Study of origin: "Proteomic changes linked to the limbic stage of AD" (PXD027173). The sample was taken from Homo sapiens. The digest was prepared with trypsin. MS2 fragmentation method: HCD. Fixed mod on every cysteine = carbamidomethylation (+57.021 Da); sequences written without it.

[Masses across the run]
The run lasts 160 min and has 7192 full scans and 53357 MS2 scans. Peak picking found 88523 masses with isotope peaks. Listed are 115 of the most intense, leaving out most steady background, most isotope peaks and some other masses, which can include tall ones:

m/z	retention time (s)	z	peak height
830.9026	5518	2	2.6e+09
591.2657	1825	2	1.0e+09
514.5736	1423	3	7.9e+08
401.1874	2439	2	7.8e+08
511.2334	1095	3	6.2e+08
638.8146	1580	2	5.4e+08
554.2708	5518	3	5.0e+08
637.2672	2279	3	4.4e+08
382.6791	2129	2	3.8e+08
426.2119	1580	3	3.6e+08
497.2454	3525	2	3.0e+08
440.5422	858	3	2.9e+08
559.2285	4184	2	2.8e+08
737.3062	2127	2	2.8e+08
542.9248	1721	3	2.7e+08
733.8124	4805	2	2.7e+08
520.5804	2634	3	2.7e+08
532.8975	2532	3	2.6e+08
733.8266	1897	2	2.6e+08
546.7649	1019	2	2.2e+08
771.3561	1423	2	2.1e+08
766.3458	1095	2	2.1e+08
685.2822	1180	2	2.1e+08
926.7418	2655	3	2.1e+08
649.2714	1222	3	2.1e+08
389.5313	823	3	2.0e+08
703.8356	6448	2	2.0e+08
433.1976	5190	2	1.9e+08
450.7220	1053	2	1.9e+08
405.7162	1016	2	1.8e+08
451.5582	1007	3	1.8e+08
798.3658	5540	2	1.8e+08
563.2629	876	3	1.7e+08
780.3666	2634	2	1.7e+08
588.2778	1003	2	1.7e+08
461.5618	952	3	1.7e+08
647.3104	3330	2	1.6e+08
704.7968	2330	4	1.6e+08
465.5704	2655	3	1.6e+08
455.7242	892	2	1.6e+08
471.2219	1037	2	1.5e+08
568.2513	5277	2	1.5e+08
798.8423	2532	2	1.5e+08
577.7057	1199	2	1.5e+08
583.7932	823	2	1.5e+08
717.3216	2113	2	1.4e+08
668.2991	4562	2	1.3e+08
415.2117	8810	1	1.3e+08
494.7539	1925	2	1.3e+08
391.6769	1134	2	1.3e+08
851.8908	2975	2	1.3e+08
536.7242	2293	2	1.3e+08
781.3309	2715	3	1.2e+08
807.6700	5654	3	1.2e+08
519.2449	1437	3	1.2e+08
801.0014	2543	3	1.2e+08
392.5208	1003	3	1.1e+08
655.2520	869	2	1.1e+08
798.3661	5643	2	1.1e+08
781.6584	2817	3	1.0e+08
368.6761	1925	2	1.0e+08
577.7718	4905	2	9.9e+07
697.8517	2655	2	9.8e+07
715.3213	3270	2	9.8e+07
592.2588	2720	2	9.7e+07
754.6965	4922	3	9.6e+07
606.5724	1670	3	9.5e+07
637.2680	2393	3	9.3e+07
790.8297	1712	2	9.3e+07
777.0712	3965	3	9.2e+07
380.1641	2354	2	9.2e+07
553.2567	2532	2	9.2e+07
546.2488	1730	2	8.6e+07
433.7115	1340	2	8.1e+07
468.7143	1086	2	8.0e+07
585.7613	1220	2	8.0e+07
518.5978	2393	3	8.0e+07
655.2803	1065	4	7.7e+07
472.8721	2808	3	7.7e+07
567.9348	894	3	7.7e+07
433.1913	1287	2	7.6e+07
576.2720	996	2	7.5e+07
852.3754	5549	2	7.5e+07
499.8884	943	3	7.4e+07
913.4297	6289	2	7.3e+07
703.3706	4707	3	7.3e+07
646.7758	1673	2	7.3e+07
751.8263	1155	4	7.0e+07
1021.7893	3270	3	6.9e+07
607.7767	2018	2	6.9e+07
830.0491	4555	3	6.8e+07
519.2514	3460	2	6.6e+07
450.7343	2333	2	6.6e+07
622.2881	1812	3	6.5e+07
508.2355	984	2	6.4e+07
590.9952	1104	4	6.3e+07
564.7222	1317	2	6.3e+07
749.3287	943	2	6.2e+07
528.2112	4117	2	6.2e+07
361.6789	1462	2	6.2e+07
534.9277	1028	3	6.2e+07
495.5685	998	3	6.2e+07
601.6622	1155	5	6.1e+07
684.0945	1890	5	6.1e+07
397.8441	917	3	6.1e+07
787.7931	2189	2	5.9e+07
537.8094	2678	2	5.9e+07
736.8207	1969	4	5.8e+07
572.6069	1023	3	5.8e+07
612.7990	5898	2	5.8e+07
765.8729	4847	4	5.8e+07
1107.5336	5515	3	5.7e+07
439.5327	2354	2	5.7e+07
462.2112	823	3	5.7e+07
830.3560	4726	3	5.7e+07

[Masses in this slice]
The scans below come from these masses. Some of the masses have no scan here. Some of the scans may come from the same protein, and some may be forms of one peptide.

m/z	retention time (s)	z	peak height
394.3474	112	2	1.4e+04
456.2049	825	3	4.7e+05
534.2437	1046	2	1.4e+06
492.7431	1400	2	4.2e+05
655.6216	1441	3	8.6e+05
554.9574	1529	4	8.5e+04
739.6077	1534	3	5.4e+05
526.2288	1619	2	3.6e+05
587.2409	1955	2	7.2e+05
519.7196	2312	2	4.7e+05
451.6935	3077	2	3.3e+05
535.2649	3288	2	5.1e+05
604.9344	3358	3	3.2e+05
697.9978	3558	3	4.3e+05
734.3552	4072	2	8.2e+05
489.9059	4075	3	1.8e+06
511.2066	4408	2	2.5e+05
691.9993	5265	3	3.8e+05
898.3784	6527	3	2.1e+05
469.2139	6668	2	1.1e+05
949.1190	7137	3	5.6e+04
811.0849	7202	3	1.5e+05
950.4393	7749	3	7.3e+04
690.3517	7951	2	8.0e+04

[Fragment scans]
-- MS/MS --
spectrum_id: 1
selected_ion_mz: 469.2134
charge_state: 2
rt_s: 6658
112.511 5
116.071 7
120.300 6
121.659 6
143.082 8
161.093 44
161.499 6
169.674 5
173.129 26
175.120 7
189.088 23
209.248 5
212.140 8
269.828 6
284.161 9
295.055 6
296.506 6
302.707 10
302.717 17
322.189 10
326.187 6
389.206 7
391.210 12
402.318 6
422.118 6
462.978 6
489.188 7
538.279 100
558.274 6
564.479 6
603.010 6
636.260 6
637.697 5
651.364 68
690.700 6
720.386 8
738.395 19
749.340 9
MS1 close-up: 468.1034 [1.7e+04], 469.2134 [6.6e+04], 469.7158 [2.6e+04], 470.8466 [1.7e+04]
Possible peptides:
#1 TSLFS[+79.9663]FR, 65%
#2 TSIFS[+79.9663]FR, 35%
Interpreted peaks for the first candidate:
538.279,y4-H3PO4
651.364,y5-H3PO4
161.093,a2
189.088,b2
738.395,y6-H3PO4
391.210,y3-H3PO4
322.189,y2
284.161,b3-H2O
749.340,y5
175.120,y1
489.188,y3
636.260,y4
326.187,y5-H3PO4²⁺

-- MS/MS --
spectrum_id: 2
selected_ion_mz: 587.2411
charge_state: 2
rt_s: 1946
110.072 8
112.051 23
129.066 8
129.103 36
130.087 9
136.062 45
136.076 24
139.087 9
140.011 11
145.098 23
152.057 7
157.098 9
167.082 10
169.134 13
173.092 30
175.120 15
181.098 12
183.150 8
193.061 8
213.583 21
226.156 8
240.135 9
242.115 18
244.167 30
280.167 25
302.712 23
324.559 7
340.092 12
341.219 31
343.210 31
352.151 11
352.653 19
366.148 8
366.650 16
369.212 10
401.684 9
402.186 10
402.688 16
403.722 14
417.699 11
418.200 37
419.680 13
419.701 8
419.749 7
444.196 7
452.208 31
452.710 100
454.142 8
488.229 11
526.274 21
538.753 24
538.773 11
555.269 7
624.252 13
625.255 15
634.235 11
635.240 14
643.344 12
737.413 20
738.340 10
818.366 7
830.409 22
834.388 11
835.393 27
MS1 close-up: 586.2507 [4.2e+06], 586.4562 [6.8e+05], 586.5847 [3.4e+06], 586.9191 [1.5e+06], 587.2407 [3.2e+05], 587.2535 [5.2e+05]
Possible peptides:
#1 TAS[+79.9663]PINS[+79.9663]PAR, 99%
Interpreted peaks:
343.210,y3
452.208,y8-H3PO4²⁺
173.092,b2
145.098,a2
526.274,y5-H3PO4
242.115,b3-H3PO4
175.120,y1
624.252,y5
340.092,b3
834.388,y7
417.699,y7²⁺

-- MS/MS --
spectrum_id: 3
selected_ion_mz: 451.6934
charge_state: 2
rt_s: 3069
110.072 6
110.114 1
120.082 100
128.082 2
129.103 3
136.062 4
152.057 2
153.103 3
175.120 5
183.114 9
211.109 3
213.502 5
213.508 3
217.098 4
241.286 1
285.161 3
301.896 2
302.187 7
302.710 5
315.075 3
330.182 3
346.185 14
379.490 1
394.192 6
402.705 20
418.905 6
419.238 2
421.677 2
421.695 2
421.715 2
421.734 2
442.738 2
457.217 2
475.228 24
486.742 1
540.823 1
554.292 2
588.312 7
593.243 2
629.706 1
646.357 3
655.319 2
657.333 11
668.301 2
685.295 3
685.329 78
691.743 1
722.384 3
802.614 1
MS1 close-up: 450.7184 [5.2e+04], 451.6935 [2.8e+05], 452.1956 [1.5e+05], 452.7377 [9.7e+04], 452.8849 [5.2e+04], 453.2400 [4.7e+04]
Possible peptides:
#1 FS[+79.9663]IEGNR, 99%
Interpreted peaks:
120.082,F immonium
475.228,y4
402.705,precursor-H3PO4²⁺
346.185,y3
657.333,y6-H3PO4
588.312,y5
175.120,y1
217.098,b2-H3PO4
330.182,b3-H3PO4
315.075,b2
457.217,y4-H2O

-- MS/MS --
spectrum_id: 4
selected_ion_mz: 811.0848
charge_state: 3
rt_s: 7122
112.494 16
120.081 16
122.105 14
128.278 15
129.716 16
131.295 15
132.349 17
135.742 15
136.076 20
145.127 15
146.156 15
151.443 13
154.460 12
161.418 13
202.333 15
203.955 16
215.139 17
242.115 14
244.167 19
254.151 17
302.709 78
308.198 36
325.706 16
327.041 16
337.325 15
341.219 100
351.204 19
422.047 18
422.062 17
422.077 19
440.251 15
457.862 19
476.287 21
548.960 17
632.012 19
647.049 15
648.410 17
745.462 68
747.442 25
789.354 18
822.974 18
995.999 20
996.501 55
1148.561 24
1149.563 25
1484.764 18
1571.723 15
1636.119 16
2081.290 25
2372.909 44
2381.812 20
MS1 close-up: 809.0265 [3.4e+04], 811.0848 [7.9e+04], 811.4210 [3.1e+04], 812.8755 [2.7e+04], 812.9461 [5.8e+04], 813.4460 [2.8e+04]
Possible peptides:
#1 ASLPAPPLPGVNSSSET[+79.9663]PPPLPPK selected as M+1, 45%
#2 ASLPAPPLPGVNSSS[+79.9663]ETPPPLPPK selected as M+1, 25%
#3 ASLPAPPLPGVNSS[+79.9663]SETPPPLPPK selected as M+1, 15%
#4 ASLPAPPLPGVNS[+79.9663]SSETPPPLPPK selected as M+1, 10%
Interpreted peaks for the first candidate:
341.219,y3
745.462,y7
996.501,y19²⁺+i
308.198,int PPL
747.442,b8
476.287,int PAPPL
995.999,y19²⁺
351.204,b4-H2O
244.167,y2
648.410,y6
254.151,b3-H2O
440.251,b5

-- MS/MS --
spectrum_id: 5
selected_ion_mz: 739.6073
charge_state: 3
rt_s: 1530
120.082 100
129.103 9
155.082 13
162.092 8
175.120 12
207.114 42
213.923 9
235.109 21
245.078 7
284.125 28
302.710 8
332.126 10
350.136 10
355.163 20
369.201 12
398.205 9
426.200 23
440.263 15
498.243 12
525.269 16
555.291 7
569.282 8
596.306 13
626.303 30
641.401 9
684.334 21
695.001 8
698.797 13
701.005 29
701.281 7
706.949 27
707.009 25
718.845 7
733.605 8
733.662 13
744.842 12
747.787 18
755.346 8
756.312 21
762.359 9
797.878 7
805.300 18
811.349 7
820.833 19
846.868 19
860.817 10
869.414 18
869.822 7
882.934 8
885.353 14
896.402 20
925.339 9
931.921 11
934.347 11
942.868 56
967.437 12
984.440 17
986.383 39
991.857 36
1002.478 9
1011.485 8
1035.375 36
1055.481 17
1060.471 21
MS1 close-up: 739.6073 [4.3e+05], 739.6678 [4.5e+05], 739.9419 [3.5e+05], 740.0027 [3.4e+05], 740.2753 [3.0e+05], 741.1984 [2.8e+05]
Possible peptides:
#1 FSDEEDGRDS[+79.9663]DEEGAEGHR, 99%
Interpreted peaks:
120.082,F immonium
942.868,y17-H3PO4²⁺
207.114,a2
986.383,y18-H3PO4²⁺
991.857,y17²⁺
1035.375,y18²⁺
626.303,y6
706.949,precursor-H3PO4³⁺
756.312,y14-H3PO4²⁺
235.109,b2
820.833,y15-H3PO4²⁺
805.300,y14²⁺
747.787,y13²⁺
885.353,y16-H3PO4²⁺
698.797,y13-H3PO4²⁺
498.243,y4
175.120,y1
369.201,y3
934.347,y16²⁺
350.136,b3
332.126,b3-H2O
860.817,y15-H2O²⁺
925.339,y16-H2O²⁺
733.605,precursor-H2O³⁺
755.346,y7
569.282,y5
869.822,y15²⁺
245.078,int DE

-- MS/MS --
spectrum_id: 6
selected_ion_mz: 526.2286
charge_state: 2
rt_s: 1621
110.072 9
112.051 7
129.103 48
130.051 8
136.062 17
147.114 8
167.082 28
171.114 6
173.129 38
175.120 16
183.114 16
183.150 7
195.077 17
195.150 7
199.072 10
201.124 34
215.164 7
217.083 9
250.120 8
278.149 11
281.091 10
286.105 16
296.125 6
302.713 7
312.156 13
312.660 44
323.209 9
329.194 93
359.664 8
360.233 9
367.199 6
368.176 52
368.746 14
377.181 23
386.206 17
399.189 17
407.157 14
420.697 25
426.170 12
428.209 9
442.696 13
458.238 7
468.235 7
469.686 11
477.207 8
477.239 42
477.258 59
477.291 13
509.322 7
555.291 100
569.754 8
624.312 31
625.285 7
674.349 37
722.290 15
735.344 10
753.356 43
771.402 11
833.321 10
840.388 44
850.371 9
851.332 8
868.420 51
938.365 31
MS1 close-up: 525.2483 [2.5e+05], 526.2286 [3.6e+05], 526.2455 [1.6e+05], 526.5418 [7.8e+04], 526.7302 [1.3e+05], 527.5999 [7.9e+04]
Possible peptides:
#1 LSES[+79.9663]PEPGR, 99%
Interpreted peaks:
555.291,y5
329.194,y3
312.660,y6-H3PO4²⁺
840.388,y8-H3PO4
753.356,y7-H3PO4
477.239,precursor-H3PO4²⁺
173.129,a2
201.124,b2
624.312,y6-H3PO4
938.365,y8
420.697,y8-H3PO4²⁺
377.181,y7-H3PO4²⁺
399.189,b4-H3PO4
175.120,y1
183.114,b2-H2O
722.290,y6
312.156,b3-H2O
426.170,y7²⁺
469.686,y8²⁺
278.149,y5²⁺
833.321,y7-H2O
199.072,int SE-H2O
217.083,int SE
851.332,y7
458.238,y4
625.285,b6-H3PO4

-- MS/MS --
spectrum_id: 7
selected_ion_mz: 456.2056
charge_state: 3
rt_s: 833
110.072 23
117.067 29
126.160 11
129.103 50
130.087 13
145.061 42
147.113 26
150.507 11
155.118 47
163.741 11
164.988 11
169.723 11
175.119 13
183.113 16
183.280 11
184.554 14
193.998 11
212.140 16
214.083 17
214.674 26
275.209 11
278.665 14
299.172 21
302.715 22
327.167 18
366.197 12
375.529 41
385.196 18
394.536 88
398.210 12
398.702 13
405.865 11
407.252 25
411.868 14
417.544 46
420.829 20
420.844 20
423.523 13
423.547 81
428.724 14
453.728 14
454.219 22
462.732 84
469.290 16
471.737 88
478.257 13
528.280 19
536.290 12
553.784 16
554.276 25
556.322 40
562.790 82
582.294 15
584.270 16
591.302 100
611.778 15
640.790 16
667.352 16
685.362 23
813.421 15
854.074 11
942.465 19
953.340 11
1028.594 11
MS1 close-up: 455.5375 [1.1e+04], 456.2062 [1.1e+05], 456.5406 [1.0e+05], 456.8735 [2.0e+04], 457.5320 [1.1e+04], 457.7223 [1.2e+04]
Possible peptides:
#1 SGS[+79.9663]IEQESGHKK, 99%
Interpreted peaks:
591.302,y11-H3PO4²⁺
471.737,y8²⁺
462.732,y8-H2O²⁺
562.790,y10-H3PO4²⁺
423.547,precursor-H3PO4³⁺
129.103,y1-H2O
145.061,b2
556.322,y5
117.067,a2
147.113,y1
110.072,H immonium
685.362,y6
942.465,y8
528.280,y9²⁺
327.167,b4-H3PO4
214.083,b3-H3PO4
469.290,y4
584.270,b6-H3PO4
667.352,y6-H2O
611.778,y10²⁺
813.421,y7
278.665,y5²⁺
130.087,y1-NH3
398.702,y7-NH3²⁺
398.210,y7-H2O²⁺
275.209,y2

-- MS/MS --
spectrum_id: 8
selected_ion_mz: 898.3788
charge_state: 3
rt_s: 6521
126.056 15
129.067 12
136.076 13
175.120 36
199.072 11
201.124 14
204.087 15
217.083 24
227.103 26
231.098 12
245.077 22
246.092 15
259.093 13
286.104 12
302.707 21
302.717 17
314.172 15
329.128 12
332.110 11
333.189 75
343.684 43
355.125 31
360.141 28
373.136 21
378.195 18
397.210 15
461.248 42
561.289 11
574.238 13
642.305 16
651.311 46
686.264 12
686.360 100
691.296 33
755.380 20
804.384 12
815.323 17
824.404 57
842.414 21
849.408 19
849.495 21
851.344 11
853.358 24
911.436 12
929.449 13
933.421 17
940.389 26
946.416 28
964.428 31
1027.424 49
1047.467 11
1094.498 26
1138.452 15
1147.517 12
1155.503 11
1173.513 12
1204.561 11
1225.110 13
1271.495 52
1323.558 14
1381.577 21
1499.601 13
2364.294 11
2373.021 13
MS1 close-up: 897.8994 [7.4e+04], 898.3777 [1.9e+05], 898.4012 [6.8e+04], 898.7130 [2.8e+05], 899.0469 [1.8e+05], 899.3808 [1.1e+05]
Possible peptides:
#1 ESSSPESFITEEVDESSS[+79.9663]PQQGTR, 99%
Interpreted peaks:
686.360,y6
333.189,y3
1271.495,y11
1027.424,y9
343.684,y6²⁺
461.248,y4
175.120,y1
964.428,b9
360.141,int TEE
946.416,b9-H2O
940.389,y8
227.103,int PE
853.358,y7
217.083,b2
245.077,int DE
842.414,y8-H3PO4
373.136,b4-H2O
755.380,y7-H3PO4
378.195,y7-H3PO4²⁺
1138.452,y10-H2O
1323.558,b12
1499.601,y13
259.093,int EE
929.449,y9-H3PO4
286.104,b3-H2O
231.098,int TE
1173.513,y11-H3PO4
686.264,b7-H2O
851.344,b8
1047.467,b10-H2O
332.110,int DES
199.072,b2-H2O

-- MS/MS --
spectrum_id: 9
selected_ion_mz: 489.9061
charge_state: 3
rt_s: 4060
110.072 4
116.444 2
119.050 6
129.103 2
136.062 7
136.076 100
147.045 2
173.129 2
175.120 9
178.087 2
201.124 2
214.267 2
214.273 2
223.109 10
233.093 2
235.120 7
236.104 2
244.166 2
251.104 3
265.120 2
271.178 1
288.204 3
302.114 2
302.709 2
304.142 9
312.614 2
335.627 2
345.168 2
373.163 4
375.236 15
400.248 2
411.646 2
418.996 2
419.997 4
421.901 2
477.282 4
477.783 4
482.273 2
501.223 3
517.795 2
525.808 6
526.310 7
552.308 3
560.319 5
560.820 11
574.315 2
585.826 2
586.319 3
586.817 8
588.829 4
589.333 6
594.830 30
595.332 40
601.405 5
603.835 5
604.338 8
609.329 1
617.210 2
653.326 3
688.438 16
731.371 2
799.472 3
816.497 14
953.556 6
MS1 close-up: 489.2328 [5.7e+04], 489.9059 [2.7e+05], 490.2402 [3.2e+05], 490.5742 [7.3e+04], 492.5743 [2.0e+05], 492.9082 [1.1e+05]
Possible peptides:
#1 YSS[+79.9663]PHQSLLSIR, 98%
Interpreted peaks:
136.076,Y immonium
688.438,y6
375.236,y3
816.497,y7
223.109,a2
175.120,y1
235.120,int PH
526.310,y9²⁺+i
525.808,y9²⁺
953.556,y8
603.835,y11-H3PO4²⁺
560.319,y10-H3PO4²⁺
601.405,y5
477.783,y8²⁺+i
477.282,y8²⁺
110.072,H immonium
251.104,b2
288.204,y2
799.472,y7-NH3
173.129,int SL-CO
233.093,b2-H2O
201.124,int SL
271.178,y2-NH3

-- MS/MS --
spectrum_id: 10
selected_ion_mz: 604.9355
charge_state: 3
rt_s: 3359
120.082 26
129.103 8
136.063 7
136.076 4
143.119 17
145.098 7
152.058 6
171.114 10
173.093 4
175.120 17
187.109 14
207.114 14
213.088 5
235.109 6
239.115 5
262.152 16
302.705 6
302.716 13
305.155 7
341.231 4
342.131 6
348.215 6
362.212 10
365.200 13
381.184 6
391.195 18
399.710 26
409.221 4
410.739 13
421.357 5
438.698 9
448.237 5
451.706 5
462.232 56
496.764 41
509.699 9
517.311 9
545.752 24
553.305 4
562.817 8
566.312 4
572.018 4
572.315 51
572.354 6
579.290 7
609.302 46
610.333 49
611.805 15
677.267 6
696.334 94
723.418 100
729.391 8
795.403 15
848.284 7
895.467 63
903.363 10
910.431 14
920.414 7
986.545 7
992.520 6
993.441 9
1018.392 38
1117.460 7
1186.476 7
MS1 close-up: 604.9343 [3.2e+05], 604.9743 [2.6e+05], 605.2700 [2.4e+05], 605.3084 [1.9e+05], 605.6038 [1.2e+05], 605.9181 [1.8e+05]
Possible peptides:
#1 AVTHTS[+79.9663]PEDVSFAESR, 80%
#2 AVTHT[+79.9663]SPEDVSFAESR, 15%
Interpreted peaks for the first candidate:
696.334,y6
462.232,y4
609.302,y5
1018.392,b9
120.082,F immonium
391.195,y3
143.119,a2
175.120,y1
262.152,y2
795.403,y7
187.109,int VS
207.114,int SF-CO
910.431,y8
903.363,b8
171.114,b2
509.699,b9²⁺
920.414,b9-H3PO4
579.290,b6-H3PO4
305.155,y5²⁺
1186.476,b11-H2O
1117.460,b10
235.109,int SF
342.131,int PED
677.267,b6
239.115,int TH
409.221,b4

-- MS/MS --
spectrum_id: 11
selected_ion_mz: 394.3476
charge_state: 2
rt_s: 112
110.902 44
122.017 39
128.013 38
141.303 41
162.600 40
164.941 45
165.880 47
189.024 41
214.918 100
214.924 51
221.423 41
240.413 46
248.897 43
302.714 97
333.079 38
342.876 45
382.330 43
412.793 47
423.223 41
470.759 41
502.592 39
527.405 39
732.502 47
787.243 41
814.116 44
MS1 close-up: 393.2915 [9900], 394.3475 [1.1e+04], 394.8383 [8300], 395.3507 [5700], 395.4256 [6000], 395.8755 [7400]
Possible peptides: no confident match

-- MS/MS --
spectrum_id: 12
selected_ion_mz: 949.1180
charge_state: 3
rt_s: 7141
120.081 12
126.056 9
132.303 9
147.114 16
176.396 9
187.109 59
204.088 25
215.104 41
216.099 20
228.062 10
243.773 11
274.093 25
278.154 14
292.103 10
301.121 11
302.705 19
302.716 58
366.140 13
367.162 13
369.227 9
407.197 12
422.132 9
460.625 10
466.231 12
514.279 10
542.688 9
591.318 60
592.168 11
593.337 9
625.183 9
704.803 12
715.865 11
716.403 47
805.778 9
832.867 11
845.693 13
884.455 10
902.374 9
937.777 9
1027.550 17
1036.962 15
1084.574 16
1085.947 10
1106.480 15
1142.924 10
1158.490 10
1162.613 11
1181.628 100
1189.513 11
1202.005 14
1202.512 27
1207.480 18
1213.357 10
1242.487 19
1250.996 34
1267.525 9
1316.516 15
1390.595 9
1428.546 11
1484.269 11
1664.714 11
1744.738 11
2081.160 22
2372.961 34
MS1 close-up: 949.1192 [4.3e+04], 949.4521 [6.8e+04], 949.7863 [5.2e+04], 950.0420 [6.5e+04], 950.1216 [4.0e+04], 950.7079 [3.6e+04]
Possible peptides:
#1 VPT[+79.9663]PSSVASAETNSQQPGPDVPVLEMK, 35%
#2 VPTPS[+79.9663]SVASAETNSQQPGPDVPVLEMK, 20%
#3 VPTPSS[+79.9663]VASAETNSQQPGPDVPVLEMK, 20%
#4 VPTPSSVAS[+79.9663]AETNSQQPGPDVPVLEMK, 10%
Interpreted peaks for the first candidate:
1181.628,y11
591.318,y11²⁺
716.403,y6
1027.550,y9
1084.574,y10
147.114,y1
1106.480,b11
278.154,y2
367.162,int PGPD
407.197,y3
466.231,int PGPDV
1664.714,b16
1744.738,b17-NH3
1189.513,b12-H2O
514.279,y9²⁺
1390.595,b14-H2O

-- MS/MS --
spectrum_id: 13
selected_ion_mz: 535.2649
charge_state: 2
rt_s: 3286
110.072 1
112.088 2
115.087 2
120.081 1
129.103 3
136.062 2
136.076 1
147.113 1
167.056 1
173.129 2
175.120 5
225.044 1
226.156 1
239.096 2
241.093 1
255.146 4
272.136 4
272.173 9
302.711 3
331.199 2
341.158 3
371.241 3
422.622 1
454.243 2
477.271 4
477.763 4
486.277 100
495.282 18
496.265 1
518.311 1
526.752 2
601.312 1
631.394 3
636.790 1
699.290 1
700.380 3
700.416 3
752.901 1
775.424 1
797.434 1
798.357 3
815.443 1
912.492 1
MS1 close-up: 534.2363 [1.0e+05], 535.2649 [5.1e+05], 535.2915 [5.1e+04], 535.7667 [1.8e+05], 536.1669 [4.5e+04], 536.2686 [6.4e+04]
Possible peptides:
#1 RDS[+79.9663]LFVPR, 99%
Interpreted peaks:
486.277,precursor-H3PO4²⁺
272.173,y2
175.120,y1
255.146,y2-NH3
272.136,b2
631.394,y5
700.380,b6-H3PO4
700.416,y6-H3PO4
371.241,y3
798.357,b6
341.158,b3-H3PO4
526.752,precursor-NH3²⁺
112.088,R-NH3 immonium
454.243,b4-H3PO4
120.081,F immonium
815.443,y7-H3PO4
518.311,y4
699.290,b5
601.312,b5-H3PO4
797.434,b7-H3PO4

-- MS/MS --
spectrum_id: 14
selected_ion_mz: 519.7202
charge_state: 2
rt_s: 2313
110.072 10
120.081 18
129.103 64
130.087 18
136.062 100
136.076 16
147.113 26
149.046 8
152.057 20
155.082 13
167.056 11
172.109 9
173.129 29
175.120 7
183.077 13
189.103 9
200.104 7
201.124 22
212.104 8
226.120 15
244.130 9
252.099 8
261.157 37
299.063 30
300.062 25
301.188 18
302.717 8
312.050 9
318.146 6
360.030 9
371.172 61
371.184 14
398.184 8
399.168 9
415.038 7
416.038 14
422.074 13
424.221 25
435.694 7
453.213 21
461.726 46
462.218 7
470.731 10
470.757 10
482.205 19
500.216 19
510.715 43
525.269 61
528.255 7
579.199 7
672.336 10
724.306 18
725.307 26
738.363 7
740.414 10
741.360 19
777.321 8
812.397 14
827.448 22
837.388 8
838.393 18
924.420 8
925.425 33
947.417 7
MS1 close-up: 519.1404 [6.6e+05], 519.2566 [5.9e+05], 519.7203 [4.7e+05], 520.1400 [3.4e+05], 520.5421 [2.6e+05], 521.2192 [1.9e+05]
Possible peptides:
#1 QAS[+79.9663]FTYNK, 99%
Interpreted peaks:
129.103,y1-H2O
525.269,y4
510.715,precursor-H2O²⁺
261.157,y2
147.113,y1
424.221,y3
741.360,y6-H3PO4
120.081,F immonium
130.087,y1-NH3
136.076,Y immonium
371.184,y6-H3PO4²⁺
812.397,y7-H3PO4
183.077,b2-NH3
672.336,y5
470.731,precursor-H3PO4²⁺
244.130,y2-NH3
172.109,a2
200.104,b2

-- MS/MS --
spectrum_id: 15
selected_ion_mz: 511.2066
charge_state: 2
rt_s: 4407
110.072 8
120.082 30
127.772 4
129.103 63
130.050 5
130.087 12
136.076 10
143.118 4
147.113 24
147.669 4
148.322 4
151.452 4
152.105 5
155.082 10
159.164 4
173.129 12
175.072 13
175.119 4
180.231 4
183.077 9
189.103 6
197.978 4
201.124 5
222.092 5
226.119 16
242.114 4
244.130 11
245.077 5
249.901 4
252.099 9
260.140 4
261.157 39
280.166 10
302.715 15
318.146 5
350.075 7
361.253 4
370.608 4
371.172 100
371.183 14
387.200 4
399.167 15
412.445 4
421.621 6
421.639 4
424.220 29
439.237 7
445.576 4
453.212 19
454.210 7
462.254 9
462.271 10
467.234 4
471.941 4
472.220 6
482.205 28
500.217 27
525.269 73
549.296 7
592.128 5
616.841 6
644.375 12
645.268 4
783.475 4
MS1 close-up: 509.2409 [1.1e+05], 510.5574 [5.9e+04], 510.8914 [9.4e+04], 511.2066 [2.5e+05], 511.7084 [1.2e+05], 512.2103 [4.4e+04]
Compared with scan 14, the neutral mass is about 17.03 Da lighter. The peaks in common include scan 14's y1, y2, y3 and y4. Moved by the same mass: scan 14's b2 to 183.077.
Possible peptides:
#1 [-17.0265]-QAS[+79.9663]FTYNK, 99%
Interpreted peaks:
525.269,y4
129.103,y1-H2O
261.157,y2
120.082,F immonium
424.220,y3
500.217,b5-H3PO4
147.113,y1
399.167,b4-H3PO4
371.183,y6-H3PO4²⁺
130.087,y1-NH3
244.130,y2-NH3
155.082,a2
136.076,Y immonium
252.099,b3-H3PO4
183.077,b2
350.075,b3

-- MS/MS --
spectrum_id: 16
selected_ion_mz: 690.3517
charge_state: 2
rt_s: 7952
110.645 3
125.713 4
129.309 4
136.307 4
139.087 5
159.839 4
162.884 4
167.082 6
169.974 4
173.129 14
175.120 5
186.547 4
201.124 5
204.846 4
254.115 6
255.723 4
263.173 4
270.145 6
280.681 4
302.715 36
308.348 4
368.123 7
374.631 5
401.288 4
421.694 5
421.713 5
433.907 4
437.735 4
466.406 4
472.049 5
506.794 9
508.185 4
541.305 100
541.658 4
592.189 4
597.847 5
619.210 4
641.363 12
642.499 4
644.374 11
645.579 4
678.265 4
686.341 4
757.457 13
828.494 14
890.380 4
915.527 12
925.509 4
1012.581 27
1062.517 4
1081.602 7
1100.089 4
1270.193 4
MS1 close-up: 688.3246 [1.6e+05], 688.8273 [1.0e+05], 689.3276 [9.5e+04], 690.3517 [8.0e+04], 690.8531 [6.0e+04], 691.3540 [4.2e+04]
Possible peptides:
#1 SIS[+79.9663]PSALQDLLR, 99%
Interpreted peaks:
541.305,y10-H3PO4²⁺
1012.581,y9
173.129,a2
828.494,y7
757.457,y6
641.363,precursor-H3PO4²⁺
915.527,y8
644.374,y5
506.794,y9²⁺
368.123,b3
1081.602,y10-H3PO4
270.145,b3-H3PO4
175.120,y1
597.847,y11-H3PO4²⁺
201.124,b2
401.288,y3

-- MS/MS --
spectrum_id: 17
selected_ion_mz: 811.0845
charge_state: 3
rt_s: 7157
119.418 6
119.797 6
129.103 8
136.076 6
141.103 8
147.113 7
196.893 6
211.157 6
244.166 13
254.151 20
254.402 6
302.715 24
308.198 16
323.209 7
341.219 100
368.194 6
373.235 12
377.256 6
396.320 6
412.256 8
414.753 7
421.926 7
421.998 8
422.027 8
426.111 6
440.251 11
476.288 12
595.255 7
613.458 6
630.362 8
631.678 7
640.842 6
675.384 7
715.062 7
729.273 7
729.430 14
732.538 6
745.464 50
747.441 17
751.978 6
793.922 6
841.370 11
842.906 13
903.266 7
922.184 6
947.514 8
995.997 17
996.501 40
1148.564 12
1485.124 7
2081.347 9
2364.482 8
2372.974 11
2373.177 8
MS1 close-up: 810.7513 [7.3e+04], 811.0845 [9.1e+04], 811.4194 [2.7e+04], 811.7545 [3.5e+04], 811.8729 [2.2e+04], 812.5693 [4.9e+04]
Possible peptides:
#1 ASLPAPPLPGVNSSSET[+79.9663]PPPLPPK selected as M+1, 60%
#2 ASLPAPPLPGVNSSS[+79.9663]ETPPPLPPK selected as M+1, 15%
#3 ASLPAPPLPGVNSS[+79.9663]SETPPPLPPK selected as M+1, 10%
#4 ASLPAPPLPGVNS[+79.9663]SSETPPPLPPK selected as M+1, 5%
#5 none of these, 10%
Interpreted peaks for the first candidate:
341.219,y3
745.464,y7
996.501,y19²⁺+i
254.151,b3-H2O
995.997,y19²⁺
747.441,b8
308.198,int PPL
729.430,b8-H2O
244.166,y2
373.235,y7²⁺
476.288,int PAPPL
440.251,b5
412.256,a5
129.103,y1-H2O
147.113,y1
323.209,y3-H2O
414.753,y8-H3PO4²⁺
368.194,int PGVN

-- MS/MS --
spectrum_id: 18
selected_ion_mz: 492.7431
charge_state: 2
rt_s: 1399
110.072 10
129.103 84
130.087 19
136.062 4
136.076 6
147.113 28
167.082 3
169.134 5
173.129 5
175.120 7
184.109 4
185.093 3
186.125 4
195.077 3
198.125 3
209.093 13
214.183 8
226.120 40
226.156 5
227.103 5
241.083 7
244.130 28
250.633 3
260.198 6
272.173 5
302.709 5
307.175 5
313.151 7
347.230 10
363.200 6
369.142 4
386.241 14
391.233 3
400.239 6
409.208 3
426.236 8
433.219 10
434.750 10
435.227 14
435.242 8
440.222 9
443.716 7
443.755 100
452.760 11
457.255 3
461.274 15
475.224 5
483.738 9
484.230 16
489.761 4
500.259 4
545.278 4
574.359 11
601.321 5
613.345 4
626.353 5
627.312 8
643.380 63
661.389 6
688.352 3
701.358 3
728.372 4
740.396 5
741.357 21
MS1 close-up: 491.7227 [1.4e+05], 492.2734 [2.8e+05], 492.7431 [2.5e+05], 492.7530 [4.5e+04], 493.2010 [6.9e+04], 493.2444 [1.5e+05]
Possible peptides:
#1 DKS[+79.9663]INSLK, 99%
Interpreted peaks:
443.755,precursor-H3PO4²⁺
129.103,y1-H2O
643.380,y6-H3PO4
226.120,b2-H2O
244.130,b2
147.113,y1
741.357,y6
130.087,y1-NH3
484.230,precursor-NH3²⁺
461.274,y4
386.241,y7-H3PO4²⁺
435.227,y7²⁺
574.359,y5
347.230,y3
483.738,precursor-H2O²⁺
627.312,b6-H3PO4
426.236,b4-H3PO4
313.151,b3-H3PO4
260.198,y2
227.103,b2-NH3
740.396,b7-H3PO4

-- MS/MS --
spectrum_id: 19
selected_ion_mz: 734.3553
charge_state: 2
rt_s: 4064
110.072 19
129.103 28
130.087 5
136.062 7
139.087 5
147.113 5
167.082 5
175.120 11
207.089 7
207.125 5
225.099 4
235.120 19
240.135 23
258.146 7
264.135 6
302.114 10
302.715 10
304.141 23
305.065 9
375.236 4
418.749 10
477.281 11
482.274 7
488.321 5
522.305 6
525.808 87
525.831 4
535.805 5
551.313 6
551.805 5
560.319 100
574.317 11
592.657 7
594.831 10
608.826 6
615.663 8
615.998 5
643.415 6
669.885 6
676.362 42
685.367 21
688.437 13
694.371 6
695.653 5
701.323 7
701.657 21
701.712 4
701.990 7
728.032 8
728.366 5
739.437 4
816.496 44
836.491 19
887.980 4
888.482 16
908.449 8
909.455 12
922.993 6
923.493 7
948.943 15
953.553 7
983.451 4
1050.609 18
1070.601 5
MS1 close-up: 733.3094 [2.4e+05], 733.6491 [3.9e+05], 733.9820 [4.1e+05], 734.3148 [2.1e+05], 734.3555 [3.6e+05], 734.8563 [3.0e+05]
The same neutral mass as scan 9, at another charge and at about the same time. Recurring here: scan 9's y1, y3, y6, y7, y8, y8²⁺ and y9²⁺.
Possible peptides:
#1 YSS[+79.9663]PHQSLLSIR, 98%
Interpreted peaks:
560.319,y10-H3PO4²⁺
525.808,y9²⁺
816.496,y7
685.367,precursor-H3PO4²⁺
235.120,int PH
110.072,H immonium
1050.609,y9
688.437,y6
175.120,y1
477.281,y8²⁺
953.553,y8
207.125,int PH-CO
488.321,y4
375.236,y3

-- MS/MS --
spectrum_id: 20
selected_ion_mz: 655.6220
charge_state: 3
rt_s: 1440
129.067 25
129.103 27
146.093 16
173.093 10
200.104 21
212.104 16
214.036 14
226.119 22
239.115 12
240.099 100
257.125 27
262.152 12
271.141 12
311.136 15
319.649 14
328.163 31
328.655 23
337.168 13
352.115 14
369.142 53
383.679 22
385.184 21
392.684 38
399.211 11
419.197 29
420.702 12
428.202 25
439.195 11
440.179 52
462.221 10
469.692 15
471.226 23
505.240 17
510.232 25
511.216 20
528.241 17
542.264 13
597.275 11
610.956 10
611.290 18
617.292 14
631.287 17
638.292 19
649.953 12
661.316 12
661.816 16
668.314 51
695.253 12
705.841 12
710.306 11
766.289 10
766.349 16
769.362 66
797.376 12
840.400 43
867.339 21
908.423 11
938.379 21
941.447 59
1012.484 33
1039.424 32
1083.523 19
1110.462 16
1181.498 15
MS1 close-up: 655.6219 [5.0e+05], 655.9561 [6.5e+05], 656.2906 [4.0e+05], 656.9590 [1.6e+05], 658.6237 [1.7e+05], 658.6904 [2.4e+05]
Possible peptides:
#1 QQEAAQQAATATAS[+79.9663]EHSR, 99%
Interpreted peaks:
240.099,b2-NH3
769.362,y7-H3PO4
941.447,y9-H3PO4
369.142,b3-NH3
440.179,b4-NH3
668.314,y6-H3PO4
840.400,y8-H3PO4
1012.484,y10-H3PO4
1039.424,y9
328.163,int AQQ
257.125,b2
510.232,b5-H2O
471.226,y9-H3PO4²⁺
200.104,int AQ
385.184,y7-H3PO4²⁺
867.339,y7
938.379,y8
511.216,b5-NH3
638.292,b6-H2O
1083.523,y11-H3PO4
528.241,b5
766.349,b7-H2O
1110.462,y10
469.692,y8²⁺
1181.498,y11
542.264,y11-H3PO4²⁺
420.702,y8-H3PO4²⁺
239.115,b2-H2O
649.953,precursor-NH3³⁺
271.141,int AAQ
705.841,y14-H3PO4²⁺
262.152,y2
695.253,y5
597.275,y5-H3PO4
710.306,y13-H2O²⁺
439.195,b4-H2O
908.423,b9-H2O
399.211,y3
766.289,y6
173.093,int AT

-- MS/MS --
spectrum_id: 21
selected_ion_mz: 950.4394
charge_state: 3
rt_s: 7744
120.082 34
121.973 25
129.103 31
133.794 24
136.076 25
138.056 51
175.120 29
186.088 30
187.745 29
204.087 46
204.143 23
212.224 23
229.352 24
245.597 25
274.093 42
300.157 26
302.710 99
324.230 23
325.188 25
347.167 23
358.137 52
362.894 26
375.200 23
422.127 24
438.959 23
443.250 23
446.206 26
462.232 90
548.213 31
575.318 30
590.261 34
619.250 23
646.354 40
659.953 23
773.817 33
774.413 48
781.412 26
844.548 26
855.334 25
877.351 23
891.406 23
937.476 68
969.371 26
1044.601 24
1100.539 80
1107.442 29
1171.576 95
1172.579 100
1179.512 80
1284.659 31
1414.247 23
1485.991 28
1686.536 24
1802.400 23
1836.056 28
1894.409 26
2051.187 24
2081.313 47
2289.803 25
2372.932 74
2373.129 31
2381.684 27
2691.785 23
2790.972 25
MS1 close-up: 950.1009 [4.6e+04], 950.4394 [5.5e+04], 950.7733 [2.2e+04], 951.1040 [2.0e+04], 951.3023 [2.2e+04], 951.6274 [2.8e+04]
Possible peptides:
#1 S[+79.9663]PSPVANTDASVNQDIAYYQALSAER selected as M+2, 50%
#2 SPS[+79.9663]PVANTDASVNQDIAYYQALSAER selected as M+2, 50%
Interpreted peaks for the first candidate:
1172.579,y10+i
1171.576,y10
462.232,y4
1100.539,y9
937.476,y8
358.137,int NQD
774.413,y7
646.354,y6
1284.659,y11
548.213,b5
575.318,y5
1107.442,b11
175.120,y1
300.157,int DIA
136.076,Y immonium
619.250,b6
375.200,y3

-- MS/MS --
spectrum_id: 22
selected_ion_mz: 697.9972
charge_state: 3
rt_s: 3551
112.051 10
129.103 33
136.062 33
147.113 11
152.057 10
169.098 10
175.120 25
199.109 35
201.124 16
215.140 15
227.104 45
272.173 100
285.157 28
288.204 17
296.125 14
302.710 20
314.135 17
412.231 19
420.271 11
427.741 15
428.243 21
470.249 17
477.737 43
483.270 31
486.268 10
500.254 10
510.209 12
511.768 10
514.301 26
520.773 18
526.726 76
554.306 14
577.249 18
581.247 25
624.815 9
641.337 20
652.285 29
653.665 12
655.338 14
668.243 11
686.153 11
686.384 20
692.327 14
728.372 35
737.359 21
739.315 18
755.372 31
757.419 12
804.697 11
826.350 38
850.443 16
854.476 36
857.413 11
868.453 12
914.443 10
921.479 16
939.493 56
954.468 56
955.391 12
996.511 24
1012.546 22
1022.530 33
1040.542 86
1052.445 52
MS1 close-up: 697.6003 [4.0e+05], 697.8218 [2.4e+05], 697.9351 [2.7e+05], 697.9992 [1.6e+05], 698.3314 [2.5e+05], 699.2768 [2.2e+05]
Possible peptides:
#1 ELSRPGDLATPESSAAAS[+79.9663]PR, 99%
Interpreted peaks:
272.173,y2
1040.542,b10
526.726,y10²⁺
954.468,y10-H3PO4
939.493,b9
1052.445,y10
227.104,int PE
477.737,y10-H3PO4²⁺
826.350,y8
728.372,y8-H3PO4
199.109,int TP
1022.530,b10-H2O
755.372,b7
483.270,y5-H3PO4
652.285,y6
175.120,y1
581.247,y5
1012.546,a10
737.359,b7-H2O
641.337,y7-H3PO4
412.231,y4-H3PO4
577.249,y11²⁺
520.773,b10²⁺
739.315,y7
314.135,int PES
470.249,b9²⁺
201.124,int LS
921.479,b9-H2O
850.443,b8-H2O
215.140,a2
554.306,y6-H3PO4
692.327,precursor-NH3³⁺
296.125,int PES-H2O
868.453,b8
510.209,y4
955.391,y9
857.413,y9-H3PO4
511.768,b10-H2O²⁺
486.268,b4
624.815,b12-H2O²⁺

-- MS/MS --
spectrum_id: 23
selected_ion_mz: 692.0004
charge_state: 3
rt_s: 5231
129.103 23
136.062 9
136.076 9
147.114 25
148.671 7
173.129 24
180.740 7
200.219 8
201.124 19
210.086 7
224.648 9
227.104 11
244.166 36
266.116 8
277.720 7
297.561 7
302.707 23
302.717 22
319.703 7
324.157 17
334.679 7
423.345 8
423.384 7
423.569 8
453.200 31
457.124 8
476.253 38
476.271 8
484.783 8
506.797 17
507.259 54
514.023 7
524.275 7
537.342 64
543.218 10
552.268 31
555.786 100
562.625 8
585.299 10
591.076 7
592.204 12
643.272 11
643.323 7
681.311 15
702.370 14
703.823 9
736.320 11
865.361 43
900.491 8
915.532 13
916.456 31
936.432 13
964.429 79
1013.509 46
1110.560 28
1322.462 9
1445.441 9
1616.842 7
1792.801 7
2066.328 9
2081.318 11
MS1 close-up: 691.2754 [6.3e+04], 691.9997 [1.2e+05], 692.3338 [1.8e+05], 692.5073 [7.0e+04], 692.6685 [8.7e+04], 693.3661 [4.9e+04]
Possible peptides:
#1 EGPEPPEEVPPPTT[+79.9663]PPVPK, 65%
#2 EGPEPPEEVPPPT[+79.9663]TPPVPK, 25%
Interpreted peaks for the first candidate:
555.786,y10²⁺
964.429,b9
537.342,y5
507.259,y9²⁺
1013.509,y9
865.361,b8
244.166,y2
916.456,y8
552.268,int PPEEV
453.200,int EPPE
1110.560,y10
147.114,y1
129.103,y1-H2O
324.157,int PEP
506.797,y10-H3PO4²⁺
936.432,a9
915.532,y9-H3PO4
227.104,int PE
736.320,b7
266.116,b3-H2O

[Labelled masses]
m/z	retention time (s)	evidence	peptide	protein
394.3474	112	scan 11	no label	-
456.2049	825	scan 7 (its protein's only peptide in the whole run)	SGS[+79.9663]IEQESGHKK	RIMS1 (or a close relative) (rests on one peptide)
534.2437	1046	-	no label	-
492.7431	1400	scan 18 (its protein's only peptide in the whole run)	DKS[+79.9663]INSLK	IFIT1 (rests on one peptide)
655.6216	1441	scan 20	QQEAAQQAATATAS[+79.9663]EHSR	SCN1A
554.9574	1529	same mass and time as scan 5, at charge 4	FSDEEDGRDS[+79.9663]DEEGAEGHR	PRRC2A
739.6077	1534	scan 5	FSDEEDGRDS[+79.9663]DEEGAEGHR	PRRC2A
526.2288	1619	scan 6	LSES[+79.9663]PEPGR	SYNE1
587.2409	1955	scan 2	TAS[+79.9663]PINS[+79.9663]PAR	FSD1
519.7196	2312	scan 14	QAS[+79.9663]FTYNK	SCN1A
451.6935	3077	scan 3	FS[+79.9663]IEGNR	SCN1A
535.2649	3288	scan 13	RDS[+79.9663]LFVPR	SCN1A
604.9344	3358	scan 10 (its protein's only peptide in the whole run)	AVTHTS[+79.9663]PEDVSFAESR (site uncertain)	TBCD (rests on one peptide)
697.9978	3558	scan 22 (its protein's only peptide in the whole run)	ELSRPGDLATPESSAAAS[+79.9663]PR	SPATA2L (rests on one peptide)
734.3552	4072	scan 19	YSS[+79.9663]PHQSLLSIR	SCN1A
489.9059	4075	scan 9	YSS[+79.9663]PHQSLLSIR	SCN1A
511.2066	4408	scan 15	[-17.0265]-QAS[+79.9663]FTYNK	SCN1A
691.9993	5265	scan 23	EGPEPPEEVPPPTT[+79.9663]PPVPK (site uncertain)	PRRC2A
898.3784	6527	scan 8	ESSSPESFITEEVDESSS[+79.9663]PQQGTR	MGRN1
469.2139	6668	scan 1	TSLFS[+79.9663]FR (I or L uncertain)	SCN1A (or a close relative)
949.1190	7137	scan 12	VPT[+79.9663]PSSVASAETNSQQPGPDVPVLEMK (site uncertain)	CREBBP
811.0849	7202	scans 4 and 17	ASLPAPPLPGVNSSSET[+79.9663]PPPLPPK selected as M+1 (site uncertain)	WIPF3
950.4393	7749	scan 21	S[+79.9663]PSPVANTDASVNQDIAYYQALSAER selected as M+2 (site uncertain)	SYNE1
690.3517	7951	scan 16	SIS[+79.9663]PSALQDLLR	CREBBP

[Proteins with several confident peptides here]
- Scans 1, 3, 9, 13, 14, 15, 19 and 20: 6 peptides of Sodium channel protein type 1 subunit alpha (SCN1A, P35498). These scans cover residues 454-471, 536-542, 549-560, 572-578, 605-612 and 1937-1944 of its 2009 residues. 1 of the peptides could also come from a close relative.
- Scans 5 and 23: 2 peptides of Protein PRRC2A (PRRC2A, P48634). These scans cover residues 341-359 and 597-615 of its 2157 residues.
- Scans 6 and 21: 2 peptides of Nesprin-1 (SYNE1, Q8NF91). These scans cover residues 5881-5906 and 5986-5994 of its 8797 residues.
- Scans 12 and 16: 2 peptides of CREB-binding protein (CREBBP, Q92793). These scans cover residues 972-998 and 2061-2072 of its 2442 residues.